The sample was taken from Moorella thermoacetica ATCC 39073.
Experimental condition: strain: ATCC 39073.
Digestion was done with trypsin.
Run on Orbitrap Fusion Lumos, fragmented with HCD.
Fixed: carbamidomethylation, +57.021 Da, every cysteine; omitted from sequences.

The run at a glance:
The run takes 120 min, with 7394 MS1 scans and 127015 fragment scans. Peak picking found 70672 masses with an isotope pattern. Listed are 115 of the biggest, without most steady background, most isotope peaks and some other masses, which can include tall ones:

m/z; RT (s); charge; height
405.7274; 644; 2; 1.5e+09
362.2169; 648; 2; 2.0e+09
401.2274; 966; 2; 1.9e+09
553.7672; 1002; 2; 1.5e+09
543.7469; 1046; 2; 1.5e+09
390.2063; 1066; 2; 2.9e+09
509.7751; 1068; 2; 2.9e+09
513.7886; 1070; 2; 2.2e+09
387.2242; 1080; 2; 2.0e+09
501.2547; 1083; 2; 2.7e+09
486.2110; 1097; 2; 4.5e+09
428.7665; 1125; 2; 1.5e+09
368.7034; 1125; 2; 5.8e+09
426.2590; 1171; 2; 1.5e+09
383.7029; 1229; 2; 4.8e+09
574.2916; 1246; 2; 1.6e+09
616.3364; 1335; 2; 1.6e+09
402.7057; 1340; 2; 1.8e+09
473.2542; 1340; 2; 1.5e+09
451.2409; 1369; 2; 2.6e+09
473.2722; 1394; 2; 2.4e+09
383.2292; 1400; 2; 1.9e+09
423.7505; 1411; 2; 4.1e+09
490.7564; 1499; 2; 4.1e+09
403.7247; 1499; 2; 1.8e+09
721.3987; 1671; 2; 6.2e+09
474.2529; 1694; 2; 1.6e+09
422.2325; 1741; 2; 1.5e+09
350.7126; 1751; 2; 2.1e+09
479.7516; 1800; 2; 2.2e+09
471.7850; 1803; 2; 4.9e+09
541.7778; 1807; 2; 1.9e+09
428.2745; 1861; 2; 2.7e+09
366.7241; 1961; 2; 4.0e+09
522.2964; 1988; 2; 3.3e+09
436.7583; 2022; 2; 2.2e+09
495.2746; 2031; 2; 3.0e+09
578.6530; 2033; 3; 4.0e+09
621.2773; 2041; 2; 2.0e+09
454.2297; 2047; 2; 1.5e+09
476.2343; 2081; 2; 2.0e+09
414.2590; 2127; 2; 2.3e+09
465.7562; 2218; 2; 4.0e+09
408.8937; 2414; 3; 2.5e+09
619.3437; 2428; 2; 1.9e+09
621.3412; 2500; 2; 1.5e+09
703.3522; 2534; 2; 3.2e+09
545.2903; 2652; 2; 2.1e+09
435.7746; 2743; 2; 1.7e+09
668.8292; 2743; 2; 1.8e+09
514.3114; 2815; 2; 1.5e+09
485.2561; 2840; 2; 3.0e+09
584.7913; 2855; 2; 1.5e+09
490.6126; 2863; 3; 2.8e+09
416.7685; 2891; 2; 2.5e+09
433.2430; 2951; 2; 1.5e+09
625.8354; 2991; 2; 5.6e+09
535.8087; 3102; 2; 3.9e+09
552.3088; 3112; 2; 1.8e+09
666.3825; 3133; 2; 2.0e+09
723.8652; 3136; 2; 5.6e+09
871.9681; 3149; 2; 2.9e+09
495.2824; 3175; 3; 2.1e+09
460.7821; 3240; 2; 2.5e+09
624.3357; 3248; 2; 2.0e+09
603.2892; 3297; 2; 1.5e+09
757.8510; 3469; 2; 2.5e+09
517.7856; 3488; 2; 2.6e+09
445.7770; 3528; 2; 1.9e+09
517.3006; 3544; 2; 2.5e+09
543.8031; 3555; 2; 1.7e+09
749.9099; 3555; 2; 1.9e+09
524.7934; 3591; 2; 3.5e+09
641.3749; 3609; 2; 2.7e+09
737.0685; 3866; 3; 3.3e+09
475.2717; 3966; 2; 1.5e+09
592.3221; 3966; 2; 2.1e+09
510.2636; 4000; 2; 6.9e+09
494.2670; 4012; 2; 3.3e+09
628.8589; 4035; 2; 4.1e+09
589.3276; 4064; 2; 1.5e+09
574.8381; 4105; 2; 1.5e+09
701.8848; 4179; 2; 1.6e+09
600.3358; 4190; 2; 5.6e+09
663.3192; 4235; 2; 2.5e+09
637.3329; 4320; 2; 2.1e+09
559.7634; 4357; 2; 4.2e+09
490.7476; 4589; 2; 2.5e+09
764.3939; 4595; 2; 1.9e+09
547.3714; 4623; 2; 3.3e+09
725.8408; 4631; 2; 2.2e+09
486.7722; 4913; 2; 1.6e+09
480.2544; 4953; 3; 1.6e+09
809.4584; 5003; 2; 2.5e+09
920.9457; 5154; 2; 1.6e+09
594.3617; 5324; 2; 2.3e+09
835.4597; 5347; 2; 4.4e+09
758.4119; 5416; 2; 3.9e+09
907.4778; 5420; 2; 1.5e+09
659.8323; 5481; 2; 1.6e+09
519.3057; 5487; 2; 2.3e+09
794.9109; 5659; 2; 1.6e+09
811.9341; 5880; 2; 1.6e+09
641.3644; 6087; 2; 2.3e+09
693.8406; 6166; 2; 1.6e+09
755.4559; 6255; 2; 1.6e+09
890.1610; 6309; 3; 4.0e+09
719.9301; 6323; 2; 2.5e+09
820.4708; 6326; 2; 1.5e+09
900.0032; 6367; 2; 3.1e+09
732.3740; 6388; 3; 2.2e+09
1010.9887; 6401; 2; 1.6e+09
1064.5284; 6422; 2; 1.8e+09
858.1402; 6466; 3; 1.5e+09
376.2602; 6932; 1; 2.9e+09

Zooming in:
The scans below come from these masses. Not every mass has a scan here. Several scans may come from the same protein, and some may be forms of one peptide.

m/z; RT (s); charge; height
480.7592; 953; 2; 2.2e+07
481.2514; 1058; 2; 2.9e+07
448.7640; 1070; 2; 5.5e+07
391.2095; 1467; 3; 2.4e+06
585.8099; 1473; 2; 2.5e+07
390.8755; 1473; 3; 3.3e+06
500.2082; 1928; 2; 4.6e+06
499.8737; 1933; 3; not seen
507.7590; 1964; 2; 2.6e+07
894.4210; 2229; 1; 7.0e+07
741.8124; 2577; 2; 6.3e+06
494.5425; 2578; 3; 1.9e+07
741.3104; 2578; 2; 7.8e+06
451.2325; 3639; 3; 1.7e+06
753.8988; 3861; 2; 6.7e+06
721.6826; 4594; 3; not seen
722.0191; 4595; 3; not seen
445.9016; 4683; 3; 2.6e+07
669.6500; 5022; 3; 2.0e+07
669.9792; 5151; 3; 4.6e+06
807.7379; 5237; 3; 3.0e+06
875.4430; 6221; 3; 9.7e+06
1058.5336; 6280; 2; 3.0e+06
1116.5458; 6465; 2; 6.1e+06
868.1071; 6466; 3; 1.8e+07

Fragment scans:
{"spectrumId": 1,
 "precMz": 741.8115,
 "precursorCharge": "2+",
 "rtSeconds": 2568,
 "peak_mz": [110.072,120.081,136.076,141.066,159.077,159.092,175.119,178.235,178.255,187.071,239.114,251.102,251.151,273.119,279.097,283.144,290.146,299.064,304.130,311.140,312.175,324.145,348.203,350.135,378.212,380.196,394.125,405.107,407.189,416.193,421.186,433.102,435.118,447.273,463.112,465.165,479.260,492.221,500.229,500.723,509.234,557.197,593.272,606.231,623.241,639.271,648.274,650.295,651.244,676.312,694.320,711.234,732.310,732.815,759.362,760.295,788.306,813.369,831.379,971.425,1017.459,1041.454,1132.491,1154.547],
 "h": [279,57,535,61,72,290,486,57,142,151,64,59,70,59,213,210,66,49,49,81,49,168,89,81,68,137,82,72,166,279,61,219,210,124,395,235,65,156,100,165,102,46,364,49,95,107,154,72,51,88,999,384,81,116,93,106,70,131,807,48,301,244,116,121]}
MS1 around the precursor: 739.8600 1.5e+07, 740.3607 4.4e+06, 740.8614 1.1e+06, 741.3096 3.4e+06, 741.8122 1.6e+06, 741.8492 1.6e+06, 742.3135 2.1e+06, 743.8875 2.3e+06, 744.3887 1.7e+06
Ion assignments:
immonium H 110.072
immonium Y 136.076
a2 159.077
immonium W 159.092
y1 175.119
b2 187.071
internal HT 239.114
internal DY-CO 251.102
y2-NH3 273.119
internal DY 279.097
y2 290.146
internal WH 324.145
b3 350.135
internal DYD 394.125
y7-H2O²⁺ 407.189
y7²⁺ 416.193
y3 421.186
b4 465.165
y4 492.221
y8-H2O²⁺ 500.229
y8-NH3²⁺ 500.723
y8²⁺ 509.234
y5 593.272
y10-H2O²⁺ 639.271
y10²⁺ 648.274
b5 651.244
y6-H2O 676.312
y6 694.320
precursor-H2O²⁺ 732.310
precursor-H2O²⁺ 13C 732.815
b6 788.306
y7-H2O 813.369
y7 831.379
y8 1017.459
y9 1132.491
Likeliest peptide: ADYDWHTTAMDR selected as M+1
Estimated confidence: very strong, 99%

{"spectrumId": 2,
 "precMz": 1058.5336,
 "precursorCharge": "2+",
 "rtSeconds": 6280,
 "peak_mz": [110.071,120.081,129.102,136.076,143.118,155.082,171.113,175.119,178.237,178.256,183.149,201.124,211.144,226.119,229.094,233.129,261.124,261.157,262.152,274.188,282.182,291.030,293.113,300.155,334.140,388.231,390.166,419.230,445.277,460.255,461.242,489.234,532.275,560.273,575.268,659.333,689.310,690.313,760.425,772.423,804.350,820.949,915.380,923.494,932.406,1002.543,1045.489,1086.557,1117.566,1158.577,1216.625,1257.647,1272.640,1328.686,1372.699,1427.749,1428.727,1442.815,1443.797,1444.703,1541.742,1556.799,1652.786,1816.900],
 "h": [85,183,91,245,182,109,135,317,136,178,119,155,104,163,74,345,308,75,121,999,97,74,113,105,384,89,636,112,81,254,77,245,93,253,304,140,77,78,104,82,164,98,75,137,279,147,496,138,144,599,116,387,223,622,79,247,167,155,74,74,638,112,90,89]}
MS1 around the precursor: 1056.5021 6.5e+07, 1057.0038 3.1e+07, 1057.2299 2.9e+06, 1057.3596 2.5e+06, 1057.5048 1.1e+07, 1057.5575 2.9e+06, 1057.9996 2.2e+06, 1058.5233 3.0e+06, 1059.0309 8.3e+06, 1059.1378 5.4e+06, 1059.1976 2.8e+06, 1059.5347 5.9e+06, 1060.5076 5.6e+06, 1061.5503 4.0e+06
Ion assignments:
immonium Y 136.076
a2 143.118
b2 171.113
y1 175.119
internal PY-CO 233.129
internal PY 261.124
y2 274.188
internal YE 293.113
b3 300.155
internal EPY 390.166
y4 460.255
internal PYEV 489.234
a5 532.275
b5 560.273
b6 689.310
y6 690.313
y7 804.350
y8-NH3 915.380
y8 932.406
y9 1045.489
y10 1158.577
y11 1257.647
y12 1328.686
y13 1427.749
y14 1556.799
y16 1816.900
Likeliest peptide: GLEPYEVAVLLQNDDADVR
Estimated confidence: very strong, 99%
Likely co-fragmented peptide: FADIQPGDWYYGAVVTASR, 2+, precursor 1058.51. Ions: y2 262.152, b3 334.140, y9 923.494, y10 1086.557, y11 1272.640, y14 1541.742

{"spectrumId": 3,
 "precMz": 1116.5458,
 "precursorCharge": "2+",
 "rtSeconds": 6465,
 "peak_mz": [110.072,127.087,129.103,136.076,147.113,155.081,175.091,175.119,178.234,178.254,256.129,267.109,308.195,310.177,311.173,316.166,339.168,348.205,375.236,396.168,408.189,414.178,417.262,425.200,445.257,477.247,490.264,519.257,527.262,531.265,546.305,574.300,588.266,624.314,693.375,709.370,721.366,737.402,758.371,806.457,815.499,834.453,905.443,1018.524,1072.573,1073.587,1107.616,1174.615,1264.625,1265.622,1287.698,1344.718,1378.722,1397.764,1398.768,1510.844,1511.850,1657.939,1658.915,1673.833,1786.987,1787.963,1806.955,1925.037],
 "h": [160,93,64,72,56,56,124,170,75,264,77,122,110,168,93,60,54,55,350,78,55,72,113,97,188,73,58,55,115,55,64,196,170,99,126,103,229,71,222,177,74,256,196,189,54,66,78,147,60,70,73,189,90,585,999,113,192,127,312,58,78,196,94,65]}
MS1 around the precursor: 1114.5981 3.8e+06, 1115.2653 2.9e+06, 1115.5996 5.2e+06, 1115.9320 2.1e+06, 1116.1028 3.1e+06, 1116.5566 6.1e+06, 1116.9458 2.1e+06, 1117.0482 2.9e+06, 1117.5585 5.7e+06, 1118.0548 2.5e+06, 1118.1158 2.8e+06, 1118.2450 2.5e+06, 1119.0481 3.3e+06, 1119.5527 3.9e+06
Ion assignments:
y1-H2O 129.103
immonium Y 136.076
y1 147.113
a2 175.091
y2 310.177
y3 425.200
y4 588.266
y6 758.371
y7 905.443
y8 1018.524
y10 1174.615
y11 1287.698
y12 1344.718
y15 1673.833
Likeliest peptide: AMEGGIDDVGLGVLFGLYDYK
Estimated confidence: very strong, 99%

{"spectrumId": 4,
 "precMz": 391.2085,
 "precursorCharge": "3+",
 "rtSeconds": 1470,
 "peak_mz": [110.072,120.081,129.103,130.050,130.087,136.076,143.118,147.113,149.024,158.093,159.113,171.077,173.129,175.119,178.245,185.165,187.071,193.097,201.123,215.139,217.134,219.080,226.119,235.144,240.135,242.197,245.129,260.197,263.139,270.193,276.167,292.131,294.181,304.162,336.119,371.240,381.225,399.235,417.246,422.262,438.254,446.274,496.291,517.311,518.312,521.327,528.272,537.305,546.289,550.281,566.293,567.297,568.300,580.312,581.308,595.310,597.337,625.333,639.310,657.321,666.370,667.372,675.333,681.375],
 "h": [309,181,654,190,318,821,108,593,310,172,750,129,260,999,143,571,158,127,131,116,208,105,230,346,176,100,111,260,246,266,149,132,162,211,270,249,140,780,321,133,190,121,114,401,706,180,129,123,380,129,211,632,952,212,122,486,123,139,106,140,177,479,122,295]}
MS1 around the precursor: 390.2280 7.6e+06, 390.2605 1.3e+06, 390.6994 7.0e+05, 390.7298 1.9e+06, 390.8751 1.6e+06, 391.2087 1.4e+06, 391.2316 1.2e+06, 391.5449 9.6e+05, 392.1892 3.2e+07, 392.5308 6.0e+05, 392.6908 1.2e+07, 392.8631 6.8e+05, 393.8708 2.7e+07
Ion assignments:
y1-NH3 158.093
y1 175.119
b4-NH3²⁺ 240.135
a2 242.197
b2 270.193
y2 304.162
a3 371.240
b3-H2O 381.225
b3 399.235
y3 417.246
b4 496.291
y4 546.289
a5 597.337
b5 625.333
y5-H2O 657.321
y5 675.333
Likeliest peptide: RLEPEELER selected as M+1
Estimated confidence: very strong, 99%

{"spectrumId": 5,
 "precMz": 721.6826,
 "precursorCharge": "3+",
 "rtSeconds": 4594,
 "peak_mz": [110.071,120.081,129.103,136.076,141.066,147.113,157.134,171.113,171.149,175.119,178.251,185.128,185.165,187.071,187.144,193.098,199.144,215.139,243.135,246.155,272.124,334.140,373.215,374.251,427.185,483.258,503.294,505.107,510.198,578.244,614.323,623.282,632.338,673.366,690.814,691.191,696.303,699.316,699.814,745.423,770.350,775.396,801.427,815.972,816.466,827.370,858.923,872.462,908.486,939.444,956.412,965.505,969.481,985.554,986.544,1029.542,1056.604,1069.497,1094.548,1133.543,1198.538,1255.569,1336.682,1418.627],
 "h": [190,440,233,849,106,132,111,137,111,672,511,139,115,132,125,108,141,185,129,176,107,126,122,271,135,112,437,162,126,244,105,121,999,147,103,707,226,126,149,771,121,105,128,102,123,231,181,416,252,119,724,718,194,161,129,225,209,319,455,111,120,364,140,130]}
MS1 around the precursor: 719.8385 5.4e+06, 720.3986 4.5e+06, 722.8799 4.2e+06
Ion assignments:
immonium H 110.071
immonium F 120.081
immonium Y 136.076
y1 175.119
b2 187.071
internal EI-CO 215.139
internal EI 243.135
b3 334.140
y6²⁺ 373.215
y3 374.251
y8²⁺ 483.258
y4 503.294
internal NHEE 510.198
y5-H2O 614.323
y5 632.338
y6 745.423
b7 827.370
y14²⁺ 858.923
y7 908.486
b8 956.412
y8 965.505
b9 1069.497
y9 1094.548
b10 1198.538
b11 1255.569
y11 1336.682
b12 1418.627
Likeliest peptide: ADFINHEEIEGYLEEAKR
Estimated confidence: very strong, 99%

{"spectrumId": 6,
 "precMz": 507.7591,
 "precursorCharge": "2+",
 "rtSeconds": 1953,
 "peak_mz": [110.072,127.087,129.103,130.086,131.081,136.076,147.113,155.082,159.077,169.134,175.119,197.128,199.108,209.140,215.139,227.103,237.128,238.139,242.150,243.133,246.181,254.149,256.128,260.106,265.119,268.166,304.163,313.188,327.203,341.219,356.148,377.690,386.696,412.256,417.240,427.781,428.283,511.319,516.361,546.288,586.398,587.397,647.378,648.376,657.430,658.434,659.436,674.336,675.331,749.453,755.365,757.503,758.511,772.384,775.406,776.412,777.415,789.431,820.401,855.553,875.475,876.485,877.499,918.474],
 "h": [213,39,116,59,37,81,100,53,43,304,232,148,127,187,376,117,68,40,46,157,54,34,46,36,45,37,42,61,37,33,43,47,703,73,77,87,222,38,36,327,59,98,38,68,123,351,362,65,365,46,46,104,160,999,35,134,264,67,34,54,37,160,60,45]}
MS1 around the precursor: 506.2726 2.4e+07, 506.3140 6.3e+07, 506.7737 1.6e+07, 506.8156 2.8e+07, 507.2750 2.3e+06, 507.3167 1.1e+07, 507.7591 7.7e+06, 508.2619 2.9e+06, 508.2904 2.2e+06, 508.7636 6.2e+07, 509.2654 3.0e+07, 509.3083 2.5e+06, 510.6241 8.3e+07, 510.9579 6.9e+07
Ion assignments:
y1 175.119
internal EP-CO 199.108
a2 215.139
internal EP 227.103
b2 243.133
y2 304.163
internal EPE 356.148
y6-H2O²⁺ 377.690
y6²⁺ 386.696
y4 546.288
y5 675.331
y6-NH3 755.365
y6 772.384
Likeliest peptide: LEPEELER
Estimated confidence: very strong, 99%

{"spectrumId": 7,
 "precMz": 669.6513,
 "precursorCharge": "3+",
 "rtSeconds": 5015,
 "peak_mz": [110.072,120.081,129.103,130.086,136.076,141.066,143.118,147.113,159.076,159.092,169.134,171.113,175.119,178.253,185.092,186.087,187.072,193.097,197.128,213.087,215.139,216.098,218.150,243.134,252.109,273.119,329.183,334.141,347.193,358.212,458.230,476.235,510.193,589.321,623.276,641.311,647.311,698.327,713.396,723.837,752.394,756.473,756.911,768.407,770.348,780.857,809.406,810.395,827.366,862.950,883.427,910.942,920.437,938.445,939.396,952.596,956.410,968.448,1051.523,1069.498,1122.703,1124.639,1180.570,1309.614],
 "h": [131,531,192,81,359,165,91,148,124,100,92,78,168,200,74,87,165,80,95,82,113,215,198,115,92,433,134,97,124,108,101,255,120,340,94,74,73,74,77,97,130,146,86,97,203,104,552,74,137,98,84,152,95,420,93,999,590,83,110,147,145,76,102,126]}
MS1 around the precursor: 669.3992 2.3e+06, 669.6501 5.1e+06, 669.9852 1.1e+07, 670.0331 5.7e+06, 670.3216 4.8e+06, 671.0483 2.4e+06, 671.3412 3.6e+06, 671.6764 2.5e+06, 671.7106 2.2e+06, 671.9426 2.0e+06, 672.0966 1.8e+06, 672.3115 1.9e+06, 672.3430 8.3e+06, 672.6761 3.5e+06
Against scan 5, the neutral mass is about 156.09 Da lighter. The peaks in common include that scan's b2, b3, b7, b8 and b9. Shifted by that mass: scan 5's y4 to 347.193 (y3 here), y5 to 476.235 (y4 here), y6 to 589.321 (y5 here), y7 to 752.394 (y6 here), y8 to 809.406 (y7 here).
Ion assignments:
immonium H 110.072
immonium F 120.081
y1-H2O 129.103
y1-NH3 130.086
immonium Y 136.076
y1 147.113
a2 159.076
b2 187.072
internal EI-CO 215.139
y2 218.150
internal EI 243.134
internal NH 252.109
y3-H2O 329.183
b3 334.141
y3 347.193
y4-H2O 458.230
y4 476.235
internal NHEE 510.193
y5 589.321
b6 698.327
y12²⁺ 723.837
y6 752.394
y13²⁺ 780.857
y7 809.406
b7 827.366
y15²⁺ 910.942
y8-H2O 920.437
y8 938.445
b8-NH3 939.396
b8 956.410
y16²⁺ 968.448
y9 1051.523
b9 1069.498
y10 1180.570
y11 1309.614
Likeliest peptide: ADFINHEEIEGYLEEAK
Estimated confidence: very strong, 99%

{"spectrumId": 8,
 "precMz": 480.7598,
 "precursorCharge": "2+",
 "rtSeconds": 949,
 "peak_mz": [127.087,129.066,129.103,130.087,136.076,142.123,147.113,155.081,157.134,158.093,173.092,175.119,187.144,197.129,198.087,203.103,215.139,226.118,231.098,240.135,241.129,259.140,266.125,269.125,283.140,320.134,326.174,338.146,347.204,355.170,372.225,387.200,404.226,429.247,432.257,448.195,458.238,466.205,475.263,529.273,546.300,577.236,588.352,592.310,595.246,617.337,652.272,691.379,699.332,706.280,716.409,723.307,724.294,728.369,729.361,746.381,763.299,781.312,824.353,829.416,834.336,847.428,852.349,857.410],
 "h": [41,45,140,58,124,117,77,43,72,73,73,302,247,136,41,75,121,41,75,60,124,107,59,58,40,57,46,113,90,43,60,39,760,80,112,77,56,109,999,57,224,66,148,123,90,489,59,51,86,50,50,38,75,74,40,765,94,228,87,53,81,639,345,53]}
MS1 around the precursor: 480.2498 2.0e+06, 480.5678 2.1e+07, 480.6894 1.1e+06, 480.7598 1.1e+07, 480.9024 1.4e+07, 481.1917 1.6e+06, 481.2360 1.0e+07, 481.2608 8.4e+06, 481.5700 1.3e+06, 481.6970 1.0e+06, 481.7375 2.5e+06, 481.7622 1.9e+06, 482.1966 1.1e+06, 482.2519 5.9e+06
Ion assignments:
y1-NH3 158.093
y1 175.119
a2 187.144
b2-H2O 197.129
b2 215.139
b3-H2O 326.174
y4 432.257
y5-NH3 529.273
y5 546.300
y6 617.337
y7-H2O 728.369
y7-NH3 729.361
y7 746.381
y8-H2O 829.416
y8 847.428
Likeliest peptide: ITEANGSIR
Estimated confidence: very strong, 99%
Likely co-fragmented peptide: EAHQEEGAIAGATR, 3+, precursor 480.57. Ions: b3 338.146, y3 347.204, y4 404.226, b4 466.205, y5 475.263, b5 595.246, y8 716.409, b6 724.294, b7 781.312, b8 852.349

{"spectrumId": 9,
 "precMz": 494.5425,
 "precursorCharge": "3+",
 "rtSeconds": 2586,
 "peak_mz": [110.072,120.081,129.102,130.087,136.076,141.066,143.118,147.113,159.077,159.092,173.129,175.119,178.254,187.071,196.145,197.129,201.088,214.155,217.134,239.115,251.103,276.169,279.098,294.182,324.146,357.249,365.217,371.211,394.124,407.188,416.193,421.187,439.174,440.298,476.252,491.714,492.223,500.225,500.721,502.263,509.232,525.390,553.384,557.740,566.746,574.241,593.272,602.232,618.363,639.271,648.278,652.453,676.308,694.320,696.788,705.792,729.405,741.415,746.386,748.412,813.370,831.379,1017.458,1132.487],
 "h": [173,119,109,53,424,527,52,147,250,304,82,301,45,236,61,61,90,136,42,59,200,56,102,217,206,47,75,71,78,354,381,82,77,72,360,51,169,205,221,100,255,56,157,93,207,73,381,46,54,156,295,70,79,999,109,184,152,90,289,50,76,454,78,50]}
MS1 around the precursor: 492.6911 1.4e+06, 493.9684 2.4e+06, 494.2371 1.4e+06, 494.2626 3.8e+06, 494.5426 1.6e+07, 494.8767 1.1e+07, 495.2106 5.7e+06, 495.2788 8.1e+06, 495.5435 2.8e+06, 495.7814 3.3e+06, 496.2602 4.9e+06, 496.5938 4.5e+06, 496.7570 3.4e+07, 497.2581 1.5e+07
Ion assignments:
immonium H 110.072
immonium Y 136.076
a2 159.077
immonium W 159.092
y1 175.119
b2 187.071
internal HT 239.115
internal DY-CO 251.103
internal DY 279.098
internal WH 324.146
internal DYD 394.124
y7-H2O²⁺ 407.188
y7²⁺ 416.193
y3 421.187
internal DWH 439.174
y4 492.223
y8-H2O²⁺ 500.225
y8-NH3²⁺ 500.721
y8²⁺ 509.232
y9-H2O²⁺ 557.740
y9²⁺ 566.746
y5 593.272
internal YDWH 602.232
y10-H2O²⁺ 639.271
y10²⁺ 648.278
y6-H2O 676.308
y6 694.320
y11-H2O²⁺ 696.788
y11²⁺ 705.792
y7-H2O 813.370
y7 831.379
y8 1017.458
y9 1132.487
Likeliest peptide: ADYDWHTTAMDR
Estimated confidence: very strong, 99%
Likely co-fragmented peptide: RIVAIVSPESAPIK, 3+, precursor 493.97. Ions: y1 147.113, y3 357.249, b4 440.298, b5 553.384, b6 652.453, y7 741.415

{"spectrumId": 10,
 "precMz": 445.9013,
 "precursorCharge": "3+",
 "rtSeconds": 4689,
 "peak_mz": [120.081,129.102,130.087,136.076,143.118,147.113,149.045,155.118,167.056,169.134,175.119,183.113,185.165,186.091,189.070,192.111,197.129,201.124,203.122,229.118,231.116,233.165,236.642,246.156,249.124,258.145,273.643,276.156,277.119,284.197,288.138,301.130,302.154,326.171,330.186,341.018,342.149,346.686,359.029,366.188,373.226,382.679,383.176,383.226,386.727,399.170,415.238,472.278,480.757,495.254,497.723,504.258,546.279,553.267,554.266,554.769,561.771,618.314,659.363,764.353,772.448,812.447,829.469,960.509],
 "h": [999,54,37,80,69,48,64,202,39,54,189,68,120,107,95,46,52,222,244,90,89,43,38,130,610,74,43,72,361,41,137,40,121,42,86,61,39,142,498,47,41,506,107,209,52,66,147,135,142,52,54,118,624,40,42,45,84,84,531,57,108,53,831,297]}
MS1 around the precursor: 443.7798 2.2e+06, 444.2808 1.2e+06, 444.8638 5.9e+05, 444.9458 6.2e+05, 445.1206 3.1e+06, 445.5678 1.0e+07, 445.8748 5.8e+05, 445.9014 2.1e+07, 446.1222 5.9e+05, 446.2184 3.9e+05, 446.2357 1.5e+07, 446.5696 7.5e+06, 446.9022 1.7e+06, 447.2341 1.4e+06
Ion assignments:
immonium F 120.081
immonium Y 136.076
y1 175.119
internal MG 189.070
y3²⁺ 192.111
internal EV-CO 201.124
internal VM-CO 203.122
internal EV 229.118
internal VM 231.116
y2 246.156
a2 249.124
y4²⁺ 273.643
b2 277.119
internal GLL 284.197
internal VMG 288.138
internal YH 301.130
internal MGL 302.154
y5²⁺ 330.186
y3-NH3 366.188
y6²⁺ 386.727
y7²⁺ 415.238
y8²⁺ 480.757
y4 546.279
y5 659.363
y6 772.448
y7-NH3 812.447
y7 829.469
y8 960.509
Likeliest peptide: FEVMGLLYHAR
Estimated confidence: very strong, 99%

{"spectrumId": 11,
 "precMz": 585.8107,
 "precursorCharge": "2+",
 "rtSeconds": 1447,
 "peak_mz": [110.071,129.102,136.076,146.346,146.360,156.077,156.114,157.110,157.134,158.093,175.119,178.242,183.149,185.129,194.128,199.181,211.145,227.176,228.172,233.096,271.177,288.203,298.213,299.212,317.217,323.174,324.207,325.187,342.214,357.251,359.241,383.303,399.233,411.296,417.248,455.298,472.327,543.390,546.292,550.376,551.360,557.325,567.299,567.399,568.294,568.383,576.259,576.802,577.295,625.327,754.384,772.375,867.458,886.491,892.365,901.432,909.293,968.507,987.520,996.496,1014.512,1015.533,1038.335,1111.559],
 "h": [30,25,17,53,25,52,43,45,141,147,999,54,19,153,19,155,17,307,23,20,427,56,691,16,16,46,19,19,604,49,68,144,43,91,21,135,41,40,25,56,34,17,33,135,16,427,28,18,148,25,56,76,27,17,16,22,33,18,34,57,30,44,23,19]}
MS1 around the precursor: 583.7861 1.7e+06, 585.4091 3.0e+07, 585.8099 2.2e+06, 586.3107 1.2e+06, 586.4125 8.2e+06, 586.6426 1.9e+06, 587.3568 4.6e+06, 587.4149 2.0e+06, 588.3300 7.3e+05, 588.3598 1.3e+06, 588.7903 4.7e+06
Compared with scan 6, the neutral mass is about 156.10 Da heavier. Shared peaks include that scan's y1, y4 and y6. Shifted by that mass: that scan's b2 to 399.233 (b3 here).
Ion assignments:
y1-H2O 157.110
y1-NH3 158.093
y1 175.119
b3 399.233
y3 417.248
y4 546.292
precursor-H2O²⁺ 576.802
precursor-NH3²⁺ 577.295
b5 625.327
b6 754.384
y6 772.375
b7 867.458
y7 901.432
a8 968.507
b8 996.496
y8 1014.512
Likeliest peptide: RLEPEELER
Estimated confidence: very strong, 99%

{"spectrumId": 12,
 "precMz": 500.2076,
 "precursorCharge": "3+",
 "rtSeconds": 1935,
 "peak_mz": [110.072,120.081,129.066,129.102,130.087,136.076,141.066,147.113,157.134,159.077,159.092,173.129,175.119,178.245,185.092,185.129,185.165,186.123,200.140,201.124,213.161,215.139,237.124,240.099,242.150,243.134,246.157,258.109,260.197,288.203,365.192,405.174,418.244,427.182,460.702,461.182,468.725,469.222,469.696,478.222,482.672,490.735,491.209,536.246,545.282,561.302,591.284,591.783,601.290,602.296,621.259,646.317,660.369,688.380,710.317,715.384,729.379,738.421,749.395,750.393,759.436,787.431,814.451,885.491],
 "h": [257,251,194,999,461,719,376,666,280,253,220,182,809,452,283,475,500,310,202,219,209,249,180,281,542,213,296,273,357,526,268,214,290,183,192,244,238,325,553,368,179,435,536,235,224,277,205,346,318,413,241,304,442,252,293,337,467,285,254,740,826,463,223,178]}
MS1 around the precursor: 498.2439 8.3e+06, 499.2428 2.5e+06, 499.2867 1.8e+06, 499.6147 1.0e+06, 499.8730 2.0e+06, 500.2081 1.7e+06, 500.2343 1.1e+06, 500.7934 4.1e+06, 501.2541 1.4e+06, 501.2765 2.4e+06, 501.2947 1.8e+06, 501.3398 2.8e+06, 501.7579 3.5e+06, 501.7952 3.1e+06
Ion assignments:
immonium H 110.072
immonium Y 136.076
a2 159.077
immonium W 159.092
y1 175.119
y6-CH4SO 646.317
y6 710.317
Likeliest peptide: ADYDWHTTAM[+15.9949]DR selected as M+1
Estimated confidence: very weak, 30%

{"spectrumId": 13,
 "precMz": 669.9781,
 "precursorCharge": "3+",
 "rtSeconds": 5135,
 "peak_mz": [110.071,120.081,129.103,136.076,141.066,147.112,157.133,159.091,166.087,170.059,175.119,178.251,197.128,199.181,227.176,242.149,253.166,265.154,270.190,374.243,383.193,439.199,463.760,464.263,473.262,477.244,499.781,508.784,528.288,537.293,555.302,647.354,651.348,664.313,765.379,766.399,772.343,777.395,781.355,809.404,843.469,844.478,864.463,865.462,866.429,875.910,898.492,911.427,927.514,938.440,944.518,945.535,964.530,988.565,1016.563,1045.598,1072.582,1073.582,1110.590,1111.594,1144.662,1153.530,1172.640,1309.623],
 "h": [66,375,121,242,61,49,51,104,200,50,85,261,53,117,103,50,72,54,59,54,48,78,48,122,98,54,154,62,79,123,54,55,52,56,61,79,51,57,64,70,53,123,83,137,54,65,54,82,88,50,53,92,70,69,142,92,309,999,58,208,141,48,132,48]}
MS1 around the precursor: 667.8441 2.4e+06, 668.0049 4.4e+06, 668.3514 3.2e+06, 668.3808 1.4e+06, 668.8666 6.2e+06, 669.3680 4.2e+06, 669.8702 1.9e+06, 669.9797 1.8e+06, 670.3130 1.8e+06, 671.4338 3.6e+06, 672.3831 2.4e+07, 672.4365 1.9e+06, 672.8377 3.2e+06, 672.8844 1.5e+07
Relative to scan 7, the neutral mass is about 0.98 Da heavier. Shared peaks include that scan's y1, y7, y8 and y11. Shifted by that mass, divided by the ion's charge: that scan's y13²⁺ to 781.355, y15²⁺ to 911.427.
Ion assignments:
immonium H 110.071
immonium F 120.081
y1-H2O 129.103
immonium Y 136.076
y1 147.112
y13-H2O²⁺ 772.343
y13²⁺ 781.355
y7 809.404
y15²⁺ 911.427
y8 938.440
y11 1309.623
Likeliest peptide: ADFIN[+0.9840]HEEIEGYLEEAK
Estimated confidence: weak, 55%

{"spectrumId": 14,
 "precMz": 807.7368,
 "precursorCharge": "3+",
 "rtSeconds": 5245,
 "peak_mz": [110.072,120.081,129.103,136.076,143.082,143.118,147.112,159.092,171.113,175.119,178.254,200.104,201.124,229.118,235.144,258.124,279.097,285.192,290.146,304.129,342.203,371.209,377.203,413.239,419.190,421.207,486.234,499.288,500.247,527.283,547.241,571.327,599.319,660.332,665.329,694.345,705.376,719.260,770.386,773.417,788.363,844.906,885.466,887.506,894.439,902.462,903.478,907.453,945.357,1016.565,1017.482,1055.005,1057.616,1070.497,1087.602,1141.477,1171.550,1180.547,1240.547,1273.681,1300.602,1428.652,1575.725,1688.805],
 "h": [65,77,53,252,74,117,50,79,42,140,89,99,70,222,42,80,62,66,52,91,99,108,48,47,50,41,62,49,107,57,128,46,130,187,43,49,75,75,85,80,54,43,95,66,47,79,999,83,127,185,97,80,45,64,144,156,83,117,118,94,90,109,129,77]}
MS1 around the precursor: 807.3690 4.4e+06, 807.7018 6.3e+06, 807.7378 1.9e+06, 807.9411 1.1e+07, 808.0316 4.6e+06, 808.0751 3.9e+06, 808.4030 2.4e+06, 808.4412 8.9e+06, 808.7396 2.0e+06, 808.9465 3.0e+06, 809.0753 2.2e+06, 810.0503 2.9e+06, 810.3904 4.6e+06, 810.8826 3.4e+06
Ion assignments:
immonium H 110.072
immonium F 120.081
immonium Y 136.076
b2 143.082
b3 200.104
internal GTYV 421.207
y6 770.386
y12²⁺ 788.363
y13²⁺ 844.906
y14²⁺ 894.439
y7 907.453
y16-H2O²⁺ 1017.482
y17²⁺ 1055.005
y8 1070.497
y9 1171.550
y10 1300.602
y11 1428.652
y12 1575.725
y13 1688.805
Likeliest peptide: AAGIGTYVLFQETYHRPTYAY
Estimated confidence: very strong, 99%

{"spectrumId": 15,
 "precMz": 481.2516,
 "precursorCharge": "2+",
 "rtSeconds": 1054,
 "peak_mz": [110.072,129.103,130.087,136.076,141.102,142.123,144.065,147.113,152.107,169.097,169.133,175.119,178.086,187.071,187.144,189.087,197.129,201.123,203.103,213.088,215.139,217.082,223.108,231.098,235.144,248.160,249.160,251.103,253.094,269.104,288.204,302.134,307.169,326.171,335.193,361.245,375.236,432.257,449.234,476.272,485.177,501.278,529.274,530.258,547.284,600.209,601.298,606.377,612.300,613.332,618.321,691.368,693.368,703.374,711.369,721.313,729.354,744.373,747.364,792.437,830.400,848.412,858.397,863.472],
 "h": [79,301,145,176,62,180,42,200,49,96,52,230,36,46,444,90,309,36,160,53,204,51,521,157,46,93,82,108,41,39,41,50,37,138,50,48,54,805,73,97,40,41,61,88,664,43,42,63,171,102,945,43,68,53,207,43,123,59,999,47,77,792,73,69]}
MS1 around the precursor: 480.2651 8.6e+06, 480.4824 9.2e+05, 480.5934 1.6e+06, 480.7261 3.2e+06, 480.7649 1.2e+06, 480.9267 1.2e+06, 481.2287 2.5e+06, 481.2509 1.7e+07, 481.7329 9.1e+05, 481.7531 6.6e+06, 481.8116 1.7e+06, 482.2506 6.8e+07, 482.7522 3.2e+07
Against scan 8, this peptide measures about 0.98 Da heavier. Shared peaks include that scan's b2, y1 and y4. Shifted by that mass: that scan's y5 to 547.284, y6 to 618.321, y7 to 747.364, y8 to 848.412.
Ion assignments:
y1 175.119
internal AN[+0.9840] 187.071
a2 187.144
b2-H2O 197.129
internal SI 201.123
internal TE-CO 203.103
internal TE-H2O 213.088
b2 215.139
internal TE 231.098
y2 288.204
internal TEA 302.134
b3-H2O 326.171
y3 375.236
y4 432.257
y5-H2O 529.274
y5-NH3 530.258
y5 547.284
y6-NH3 601.298
y6 618.321
y7-H2O 729.354
y7 747.364
y8-H2O 830.400
y8 848.412
Likeliest peptide: ITEAN[+0.9840]GSIR
Estimated confidence: very strong, 99%

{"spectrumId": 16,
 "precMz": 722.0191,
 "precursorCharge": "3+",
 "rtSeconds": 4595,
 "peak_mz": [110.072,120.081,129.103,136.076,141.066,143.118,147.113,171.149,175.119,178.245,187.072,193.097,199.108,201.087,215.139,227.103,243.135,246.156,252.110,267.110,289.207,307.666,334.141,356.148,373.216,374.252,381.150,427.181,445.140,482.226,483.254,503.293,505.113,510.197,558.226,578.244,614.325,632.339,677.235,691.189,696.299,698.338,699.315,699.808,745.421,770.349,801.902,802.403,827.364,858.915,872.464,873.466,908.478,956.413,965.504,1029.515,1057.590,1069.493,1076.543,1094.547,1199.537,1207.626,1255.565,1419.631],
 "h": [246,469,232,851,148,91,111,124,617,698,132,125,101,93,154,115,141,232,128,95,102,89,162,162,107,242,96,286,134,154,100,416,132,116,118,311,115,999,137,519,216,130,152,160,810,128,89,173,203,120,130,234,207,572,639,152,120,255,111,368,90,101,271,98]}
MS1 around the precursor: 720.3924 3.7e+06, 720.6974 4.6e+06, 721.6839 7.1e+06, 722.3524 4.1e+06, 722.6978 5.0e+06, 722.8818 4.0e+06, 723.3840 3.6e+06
Ion assignments:
immonium H 110.072
immonium F 120.081
immonium Y 136.076
y1 175.119
b2 187.072
internal EA 201.087
internal EI-CO 215.139
internal EI 243.135
internal NH 252.110
internal HE 267.110
y5-H2O²⁺ 307.666
b3 334.141
y6²⁺ 373.216
y3 374.252
internal NHE 381.150
y8²⁺ 483.254
y4 503.293
internal NHEE 510.197
y5-H2O 614.325
y5 632.339
b6 698.338
y6 745.421
y13²⁺ 801.902
y13²⁺ 13C 802.403
b7 827.364
y14²⁺ 858.915
y7 908.478
b8 956.413
y8 965.504
b9 1069.493
y9-H2O 1076.543
y9 1094.547
y10 1207.626
b11 1255.565
Likeliest peptide: ADFINHEEIEGYLEEAKR selected as M+1
Estimated confidence: very strong, 99%

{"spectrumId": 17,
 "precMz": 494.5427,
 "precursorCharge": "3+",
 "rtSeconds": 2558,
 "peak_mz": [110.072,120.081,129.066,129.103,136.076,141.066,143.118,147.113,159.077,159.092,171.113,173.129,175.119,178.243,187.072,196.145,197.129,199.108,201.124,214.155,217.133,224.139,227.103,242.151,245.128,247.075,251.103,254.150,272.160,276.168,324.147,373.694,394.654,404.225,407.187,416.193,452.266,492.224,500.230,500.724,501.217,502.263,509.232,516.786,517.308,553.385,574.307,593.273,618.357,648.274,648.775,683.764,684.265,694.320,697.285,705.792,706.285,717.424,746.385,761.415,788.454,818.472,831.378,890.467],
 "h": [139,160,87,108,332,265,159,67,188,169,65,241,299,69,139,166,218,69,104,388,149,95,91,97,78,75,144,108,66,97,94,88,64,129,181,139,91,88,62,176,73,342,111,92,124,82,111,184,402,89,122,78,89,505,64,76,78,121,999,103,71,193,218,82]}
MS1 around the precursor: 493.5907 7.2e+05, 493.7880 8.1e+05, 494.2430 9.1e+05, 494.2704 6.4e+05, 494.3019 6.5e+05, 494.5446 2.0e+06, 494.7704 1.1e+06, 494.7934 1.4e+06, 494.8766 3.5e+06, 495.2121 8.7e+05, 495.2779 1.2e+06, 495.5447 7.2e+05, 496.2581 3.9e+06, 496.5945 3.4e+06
Same precursor as scan 9 and at about the same time. The peaks in common include scan 9's y4, y5, y6, y7, y7²⁺, y8²⁺, y10²⁺ and y11²⁺.
Ion assignments:
immonium H 110.072
immonium Y 136.076
a2 159.077
immonium W 159.092
y1 175.119
b2 187.072
b6²⁺ 394.654
y7-H2O²⁺ 407.187
y7²⁺ 416.193
y4 492.224
y8-H2O²⁺ 500.230
y8-NH3²⁺ 500.724
y8²⁺ 509.232
y5 593.273
y10²⁺ 648.274
y10²⁺ 13C 648.775
y6 694.320
y11-NH3²⁺ 697.285
y11²⁺ 705.792
y7 831.378
Likeliest peptide: ADYDWHTTAMDR
Estimated confidence: very strong, 99%
Likely co-fragmented peptide: GITVTLATGR, 2+, precursor 494.79. Ions: b2 171.113, b3 272.160, y4 404.225, y5 517.308, y6 618.357, y7 717.424, y8 818.472

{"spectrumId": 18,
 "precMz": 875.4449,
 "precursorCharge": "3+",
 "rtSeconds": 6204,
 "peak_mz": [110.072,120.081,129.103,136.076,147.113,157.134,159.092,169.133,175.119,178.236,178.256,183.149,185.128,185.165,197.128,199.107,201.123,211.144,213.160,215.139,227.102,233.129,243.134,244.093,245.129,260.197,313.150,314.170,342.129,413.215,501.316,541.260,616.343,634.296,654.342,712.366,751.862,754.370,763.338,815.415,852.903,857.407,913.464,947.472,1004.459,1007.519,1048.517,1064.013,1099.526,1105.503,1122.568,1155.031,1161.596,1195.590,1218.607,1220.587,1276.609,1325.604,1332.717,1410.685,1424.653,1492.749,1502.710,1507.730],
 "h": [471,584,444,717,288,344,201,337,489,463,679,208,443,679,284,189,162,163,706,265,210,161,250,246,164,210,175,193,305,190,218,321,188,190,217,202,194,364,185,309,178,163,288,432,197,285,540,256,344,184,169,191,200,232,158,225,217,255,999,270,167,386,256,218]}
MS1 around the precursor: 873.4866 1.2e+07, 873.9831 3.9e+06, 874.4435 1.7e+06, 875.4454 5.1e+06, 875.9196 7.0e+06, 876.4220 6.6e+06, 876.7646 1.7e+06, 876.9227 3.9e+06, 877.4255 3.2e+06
Ion assignments:
immonium H 110.072
immonium Y 136.076
a2 157.134
y1 175.119
b2 185.128
internal ALE 314.170
internal EDP 342.129
y4 501.316
y5 616.343
b14²⁺ 751.862
y13²⁺ 815.415
y15²⁺ 913.464
y18²⁺ 1064.013
y19²⁺ 1099.526
y9 1122.568
y20-H2O²⁺ 1155.031
y21²⁺ 1220.587
y11 1332.717
y12 1492.749
b14 1502.710
Likeliest peptide: LALEAGEDPVHCPLEYTLDVINR
Estimated confidence: strong, 90%

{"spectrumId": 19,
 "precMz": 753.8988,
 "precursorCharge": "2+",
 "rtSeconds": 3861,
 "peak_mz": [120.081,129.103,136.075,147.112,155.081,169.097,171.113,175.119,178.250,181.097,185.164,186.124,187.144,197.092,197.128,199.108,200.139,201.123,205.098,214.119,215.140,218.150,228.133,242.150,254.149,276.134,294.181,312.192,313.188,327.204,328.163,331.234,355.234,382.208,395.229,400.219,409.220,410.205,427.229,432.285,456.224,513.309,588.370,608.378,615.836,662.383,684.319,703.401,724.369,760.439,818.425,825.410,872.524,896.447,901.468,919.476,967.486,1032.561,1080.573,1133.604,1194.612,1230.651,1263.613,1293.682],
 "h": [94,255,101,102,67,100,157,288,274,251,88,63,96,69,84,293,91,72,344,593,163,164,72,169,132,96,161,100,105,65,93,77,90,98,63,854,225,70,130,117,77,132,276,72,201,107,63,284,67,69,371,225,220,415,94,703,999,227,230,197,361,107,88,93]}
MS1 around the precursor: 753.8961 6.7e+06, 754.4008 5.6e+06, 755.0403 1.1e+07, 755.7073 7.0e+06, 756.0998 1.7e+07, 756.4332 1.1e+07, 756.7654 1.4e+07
Ion assignments:
immonium Y 136.075
y1 175.119
a2 186.124
b2-NH3 197.092
b2 214.119
b3 313.188
internal VNI 327.204
internal NVN 328.163
y3 409.220
b4-NH3 410.205
b4 427.229
y6 724.369
y7 825.410
y8 896.447
y9 967.486
y10 1080.573
y11 1194.612
y12 1293.682
Likeliest peptide: VNVNIAATTVDAYR
Estimated confidence: very strong, 99%

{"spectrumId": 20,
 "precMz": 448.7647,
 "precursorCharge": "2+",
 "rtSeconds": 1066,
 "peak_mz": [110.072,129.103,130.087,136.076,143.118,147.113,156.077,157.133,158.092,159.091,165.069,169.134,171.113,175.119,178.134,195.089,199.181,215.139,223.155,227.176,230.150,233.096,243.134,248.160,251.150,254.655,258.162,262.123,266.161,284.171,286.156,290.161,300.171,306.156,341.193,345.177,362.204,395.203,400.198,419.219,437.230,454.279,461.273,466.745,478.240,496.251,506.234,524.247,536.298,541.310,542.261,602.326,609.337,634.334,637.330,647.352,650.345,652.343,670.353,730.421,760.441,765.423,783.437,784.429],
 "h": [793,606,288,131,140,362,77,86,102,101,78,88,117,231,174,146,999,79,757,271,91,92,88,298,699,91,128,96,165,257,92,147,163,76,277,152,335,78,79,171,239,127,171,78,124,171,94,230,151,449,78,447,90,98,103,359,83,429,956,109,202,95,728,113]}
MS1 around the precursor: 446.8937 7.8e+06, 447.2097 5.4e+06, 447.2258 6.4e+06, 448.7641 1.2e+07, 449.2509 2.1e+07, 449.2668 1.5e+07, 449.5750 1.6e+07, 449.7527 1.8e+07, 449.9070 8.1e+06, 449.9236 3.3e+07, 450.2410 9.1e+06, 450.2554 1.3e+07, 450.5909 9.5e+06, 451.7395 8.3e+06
Ion assignments:
immonium H 110.072
y1-H2O 129.103
y1-NH3 130.087
internal LG-CO 143.118
y1 147.113
internal LG 171.113
internal GH 195.089
a2 199.181
internal LE-CO 215.139
b2 227.176
internal LE 243.134
y2-H2O 266.161
y2 284.171
y3 341.193
internal SLGH 395.203
y4 454.279
y5 541.310
y6-H2O 652.343
y6 670.353
y7-H2O 765.423
y7 783.437
Likeliest peptide: ILESLGHK
Estimated confidence: very strong, 99%
Likely co-fragmented peptide: HLWVNTK, 2+, precursor 449.25. Ions: y2 248.160, b2 251.150, y3 362.204, b3 437.230, y4 461.273, b4 536.298, y5 647.352, b5 650.345, y6 760.441

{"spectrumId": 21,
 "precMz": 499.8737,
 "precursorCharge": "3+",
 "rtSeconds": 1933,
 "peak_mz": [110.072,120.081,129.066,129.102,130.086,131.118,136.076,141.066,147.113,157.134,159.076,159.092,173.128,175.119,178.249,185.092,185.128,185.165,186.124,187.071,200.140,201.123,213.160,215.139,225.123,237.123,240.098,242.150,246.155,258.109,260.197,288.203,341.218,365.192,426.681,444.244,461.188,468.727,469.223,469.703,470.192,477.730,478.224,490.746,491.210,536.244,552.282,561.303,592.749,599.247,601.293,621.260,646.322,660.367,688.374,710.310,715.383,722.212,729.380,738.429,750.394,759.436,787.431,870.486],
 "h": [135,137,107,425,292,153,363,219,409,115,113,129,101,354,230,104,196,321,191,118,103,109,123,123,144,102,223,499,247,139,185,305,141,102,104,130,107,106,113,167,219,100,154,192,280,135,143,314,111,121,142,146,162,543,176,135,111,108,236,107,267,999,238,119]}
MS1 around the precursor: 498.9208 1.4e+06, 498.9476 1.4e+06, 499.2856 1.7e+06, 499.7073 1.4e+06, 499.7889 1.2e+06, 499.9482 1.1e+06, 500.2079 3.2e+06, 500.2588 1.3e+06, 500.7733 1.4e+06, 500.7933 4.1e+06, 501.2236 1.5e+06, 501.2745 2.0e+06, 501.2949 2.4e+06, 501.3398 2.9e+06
Relative to scan 17, this peptide measures about 15.99 Da heavier. The peaks in common include that scan's b2 and y1. Moved by the same mass: scan 17's y6 to 710.310.
Ion assignments:
immonium H 110.072
immonium Y 136.076
a2 159.076
immonium W 159.092
y1 175.119
b2 187.071
y6 710.310
Likeliest peptide: ADYDWHTTAM[+15.9949]DR
Estimated confidence: strong, 90%
Likely co-fragmented peptide: LQVVVTDAR, 2+, precursor 500.79. Ions: b2 242.150, y2 246.155, b3 341.218, y5 561.303, y6 660.367, y7 759.436

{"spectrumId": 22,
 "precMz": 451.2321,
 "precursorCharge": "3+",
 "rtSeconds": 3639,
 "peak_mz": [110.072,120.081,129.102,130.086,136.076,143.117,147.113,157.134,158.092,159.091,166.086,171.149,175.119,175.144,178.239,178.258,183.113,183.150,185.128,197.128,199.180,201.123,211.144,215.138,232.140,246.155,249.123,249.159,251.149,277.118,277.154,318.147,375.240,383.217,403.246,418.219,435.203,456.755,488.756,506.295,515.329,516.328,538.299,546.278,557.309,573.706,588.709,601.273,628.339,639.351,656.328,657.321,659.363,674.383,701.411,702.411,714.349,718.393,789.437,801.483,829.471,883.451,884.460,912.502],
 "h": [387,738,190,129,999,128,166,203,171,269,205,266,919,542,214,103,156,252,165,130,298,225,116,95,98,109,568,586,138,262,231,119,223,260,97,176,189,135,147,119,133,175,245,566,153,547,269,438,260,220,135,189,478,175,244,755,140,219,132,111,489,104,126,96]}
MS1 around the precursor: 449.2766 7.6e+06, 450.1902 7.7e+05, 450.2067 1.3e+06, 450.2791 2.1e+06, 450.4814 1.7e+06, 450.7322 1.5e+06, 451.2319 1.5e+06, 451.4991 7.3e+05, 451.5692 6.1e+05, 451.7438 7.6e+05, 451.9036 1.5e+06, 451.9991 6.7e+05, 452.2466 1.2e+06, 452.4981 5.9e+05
Compared with scan 10, the neutral mass is about 15.99 Da heavier. Recurring here: that scan's b2, y1, y2, y4, y5 and y7. Shifted by that mass, divided by the ion's charge: scan 10's y8²⁺ to 488.756.
Ion assignments:
immonium H 110.072
immonium F 120.081
immonium Y 136.076
y1-NH3 158.092
y1 175.119
y2 246.155
a2 249.123
b2 277.118
internal M[+15.9949]GL 318.147
y3 383.217
y8-CH4SO²⁺ 456.755
y8²⁺ 488.756
y9-CH4SO²⁺ 506.295
y9²⁺ 538.299
y4 546.278
y5 659.363
y7 829.471
y8-CH4SO 912.502
Likeliest peptide: FEVM[+15.9949]GLLYHAR
Estimated confidence: very strong, 99%

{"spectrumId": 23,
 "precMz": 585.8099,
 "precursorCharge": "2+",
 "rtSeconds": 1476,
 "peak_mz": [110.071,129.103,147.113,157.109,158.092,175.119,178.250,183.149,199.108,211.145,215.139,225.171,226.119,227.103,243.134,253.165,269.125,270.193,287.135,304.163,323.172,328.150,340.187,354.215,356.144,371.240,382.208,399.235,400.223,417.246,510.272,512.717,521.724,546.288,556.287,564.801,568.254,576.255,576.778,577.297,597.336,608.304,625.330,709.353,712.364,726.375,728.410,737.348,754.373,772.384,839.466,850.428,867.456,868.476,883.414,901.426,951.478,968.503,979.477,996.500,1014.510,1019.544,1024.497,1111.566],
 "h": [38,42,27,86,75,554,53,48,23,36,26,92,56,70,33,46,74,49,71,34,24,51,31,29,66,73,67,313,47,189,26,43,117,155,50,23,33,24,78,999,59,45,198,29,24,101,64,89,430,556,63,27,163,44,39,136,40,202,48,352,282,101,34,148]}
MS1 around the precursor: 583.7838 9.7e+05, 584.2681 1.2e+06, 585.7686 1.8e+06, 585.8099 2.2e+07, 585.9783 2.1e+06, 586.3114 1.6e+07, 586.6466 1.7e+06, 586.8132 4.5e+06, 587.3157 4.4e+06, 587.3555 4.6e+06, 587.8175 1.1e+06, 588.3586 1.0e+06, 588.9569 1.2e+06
Same precursor as scan 11 and at about the same time. Shared peaks include scan 11's b7, b8, y1, y3, y4, y6, y7 and y8.
Ion assignments:
y1-H2O 157.109
y1-NH3 158.092
y1 175.119
internal EP-CO 199.108
internal LE-CO 215.139
internal EP 227.103
internal LE 243.134
b2-NH3 253.165
b2 270.193
y2-NH3 287.135
y2 304.163
internal LEP 340.187
internal EPE 356.144
a3 371.240
b3-NH3 382.208
b3 399.235
y3-NH3 400.223
y3 417.246
y4 546.288
precursor-NH3²⁺ 577.297
a5 597.336
b5-NH3 608.304
b5 625.330
a6 726.375
b6-NH3 737.348
b6 754.373
y6 772.384
a7 839.466
b7-NH3 850.428
b7 867.456
y7-H2O 883.414
y7 901.426
a8 968.503
b8-NH3 979.477
b8 996.500
y8 1014.510
Likeliest peptide: RLEPEELER
Estimated confidence: very strong, 99%

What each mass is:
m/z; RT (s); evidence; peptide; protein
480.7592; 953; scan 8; ITEANGSIR; Iron-only hydrogenase maturation protein HydG (Q2RHQ4)
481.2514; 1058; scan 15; ITEAN[+0.9840]GSIR; Iron-only hydrogenase maturation protein HydG (Q2RHQ4)
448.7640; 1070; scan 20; ILESLGHK; Iron-only hydrogenase maturation protein HydG (Q2RHQ4)
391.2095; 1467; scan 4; RLEPEELER selected as M+1; Iron-only hydrogenase maturation protein HydG (Q2RHQ4)
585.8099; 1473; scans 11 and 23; RLEPEELER; Iron-only hydrogenase maturation protein HydG (Q2RHQ4)
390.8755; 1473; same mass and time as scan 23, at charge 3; RLEPEELER; Iron-only hydrogenase maturation protein HydG (Q2RHQ4)
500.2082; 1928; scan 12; ADYDWHTTAM[+15.9949]DR selected as M+1 (only a guess); Iron-only hydrogenase maturation protein HydG (Q2RHQ4), if the peptide is right
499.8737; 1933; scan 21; ADYDWHTTAM[+15.9949]DR; Iron-only hydrogenase maturation protein HydG (Q2RHQ4)
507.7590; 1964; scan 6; LEPEELER; Iron-only hydrogenase maturation protein HydG (Q2RHQ4)
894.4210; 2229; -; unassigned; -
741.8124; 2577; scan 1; ADYDWHTTAMDR selected as M+1; Iron-only hydrogenase maturation protein HydG (Q2RHQ4)
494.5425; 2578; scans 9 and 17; ADYDWHTTAMDR; Iron-only hydrogenase maturation protein HydG (Q2RHQ4)
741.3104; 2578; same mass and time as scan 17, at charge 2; ADYDWHTTAMDR; Iron-only hydrogenase maturation protein HydG (Q2RHQ4)
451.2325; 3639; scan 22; FEVM[+15.9949]GLLYHAR; Iron-only hydrogenase maturation protein HydG (Q2RHQ4)
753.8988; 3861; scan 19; VNVNIAATTVDAYR; Iron-only hydrogenase maturation protein HydG (Q2RHQ4)
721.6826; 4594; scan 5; ADFINHEEIEGYLEEAKR; Iron-only hydrogenase maturation protein HydG (Q2RHQ4)
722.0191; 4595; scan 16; ADFINHEEIEGYLEEAKR selected as M+1; Iron-only hydrogenase maturation protein HydG (Q2RHQ4)
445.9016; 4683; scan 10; FEVMGLLYHAR; Iron-only hydrogenase maturation protein HydG (Q2RHQ4)
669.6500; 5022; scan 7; ADFINHEEIEGYLEEAK; Iron-only hydrogenase maturation protein HydG (Q2RHQ4)
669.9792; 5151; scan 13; ADFIN[+0.9840]HEEIEGYLEEAK (uncertain); Iron-only hydrogenase maturation protein HydG (Q2RHQ4), if the peptide is right
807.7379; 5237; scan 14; AAGIGTYVLFQETYHRPTYAY; Iron-only hydrogenase maturation protein HydG (Q2RHQ4)
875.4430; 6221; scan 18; LALEAGEDPVHCPLEYTLDVINR; Iron-only hydrogenase maturation protein HydG (Q2RHQ4)
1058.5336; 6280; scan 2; GLEPYEVAVLLQNDDADVR; Iron-only hydrogenase maturation protein HydG (Q2RHQ4)
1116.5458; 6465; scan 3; AMEGGIDDVGLGVLFGLYDYK; Iron-only hydrogenase maturation protein HydG (Q2RHQ4)
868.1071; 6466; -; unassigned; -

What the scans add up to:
- Scans 1, 2, 3, 4, 5, 6, 7, 8, 9, 10, 11, 14, 15, 16, 17, 18, 19, 20, 21, 22 and 23: 13 peptides of Iron-only hydrogenase maturation protein HydG (Moth_1734, Q2RHQ4). These scans cover residues 7-24, 42-60, 110-118, 122-129, 131-153, 157-165, 167-180, 184-204 and 212-255 of its 467 residues. Scans 12 and 13 may belong here too.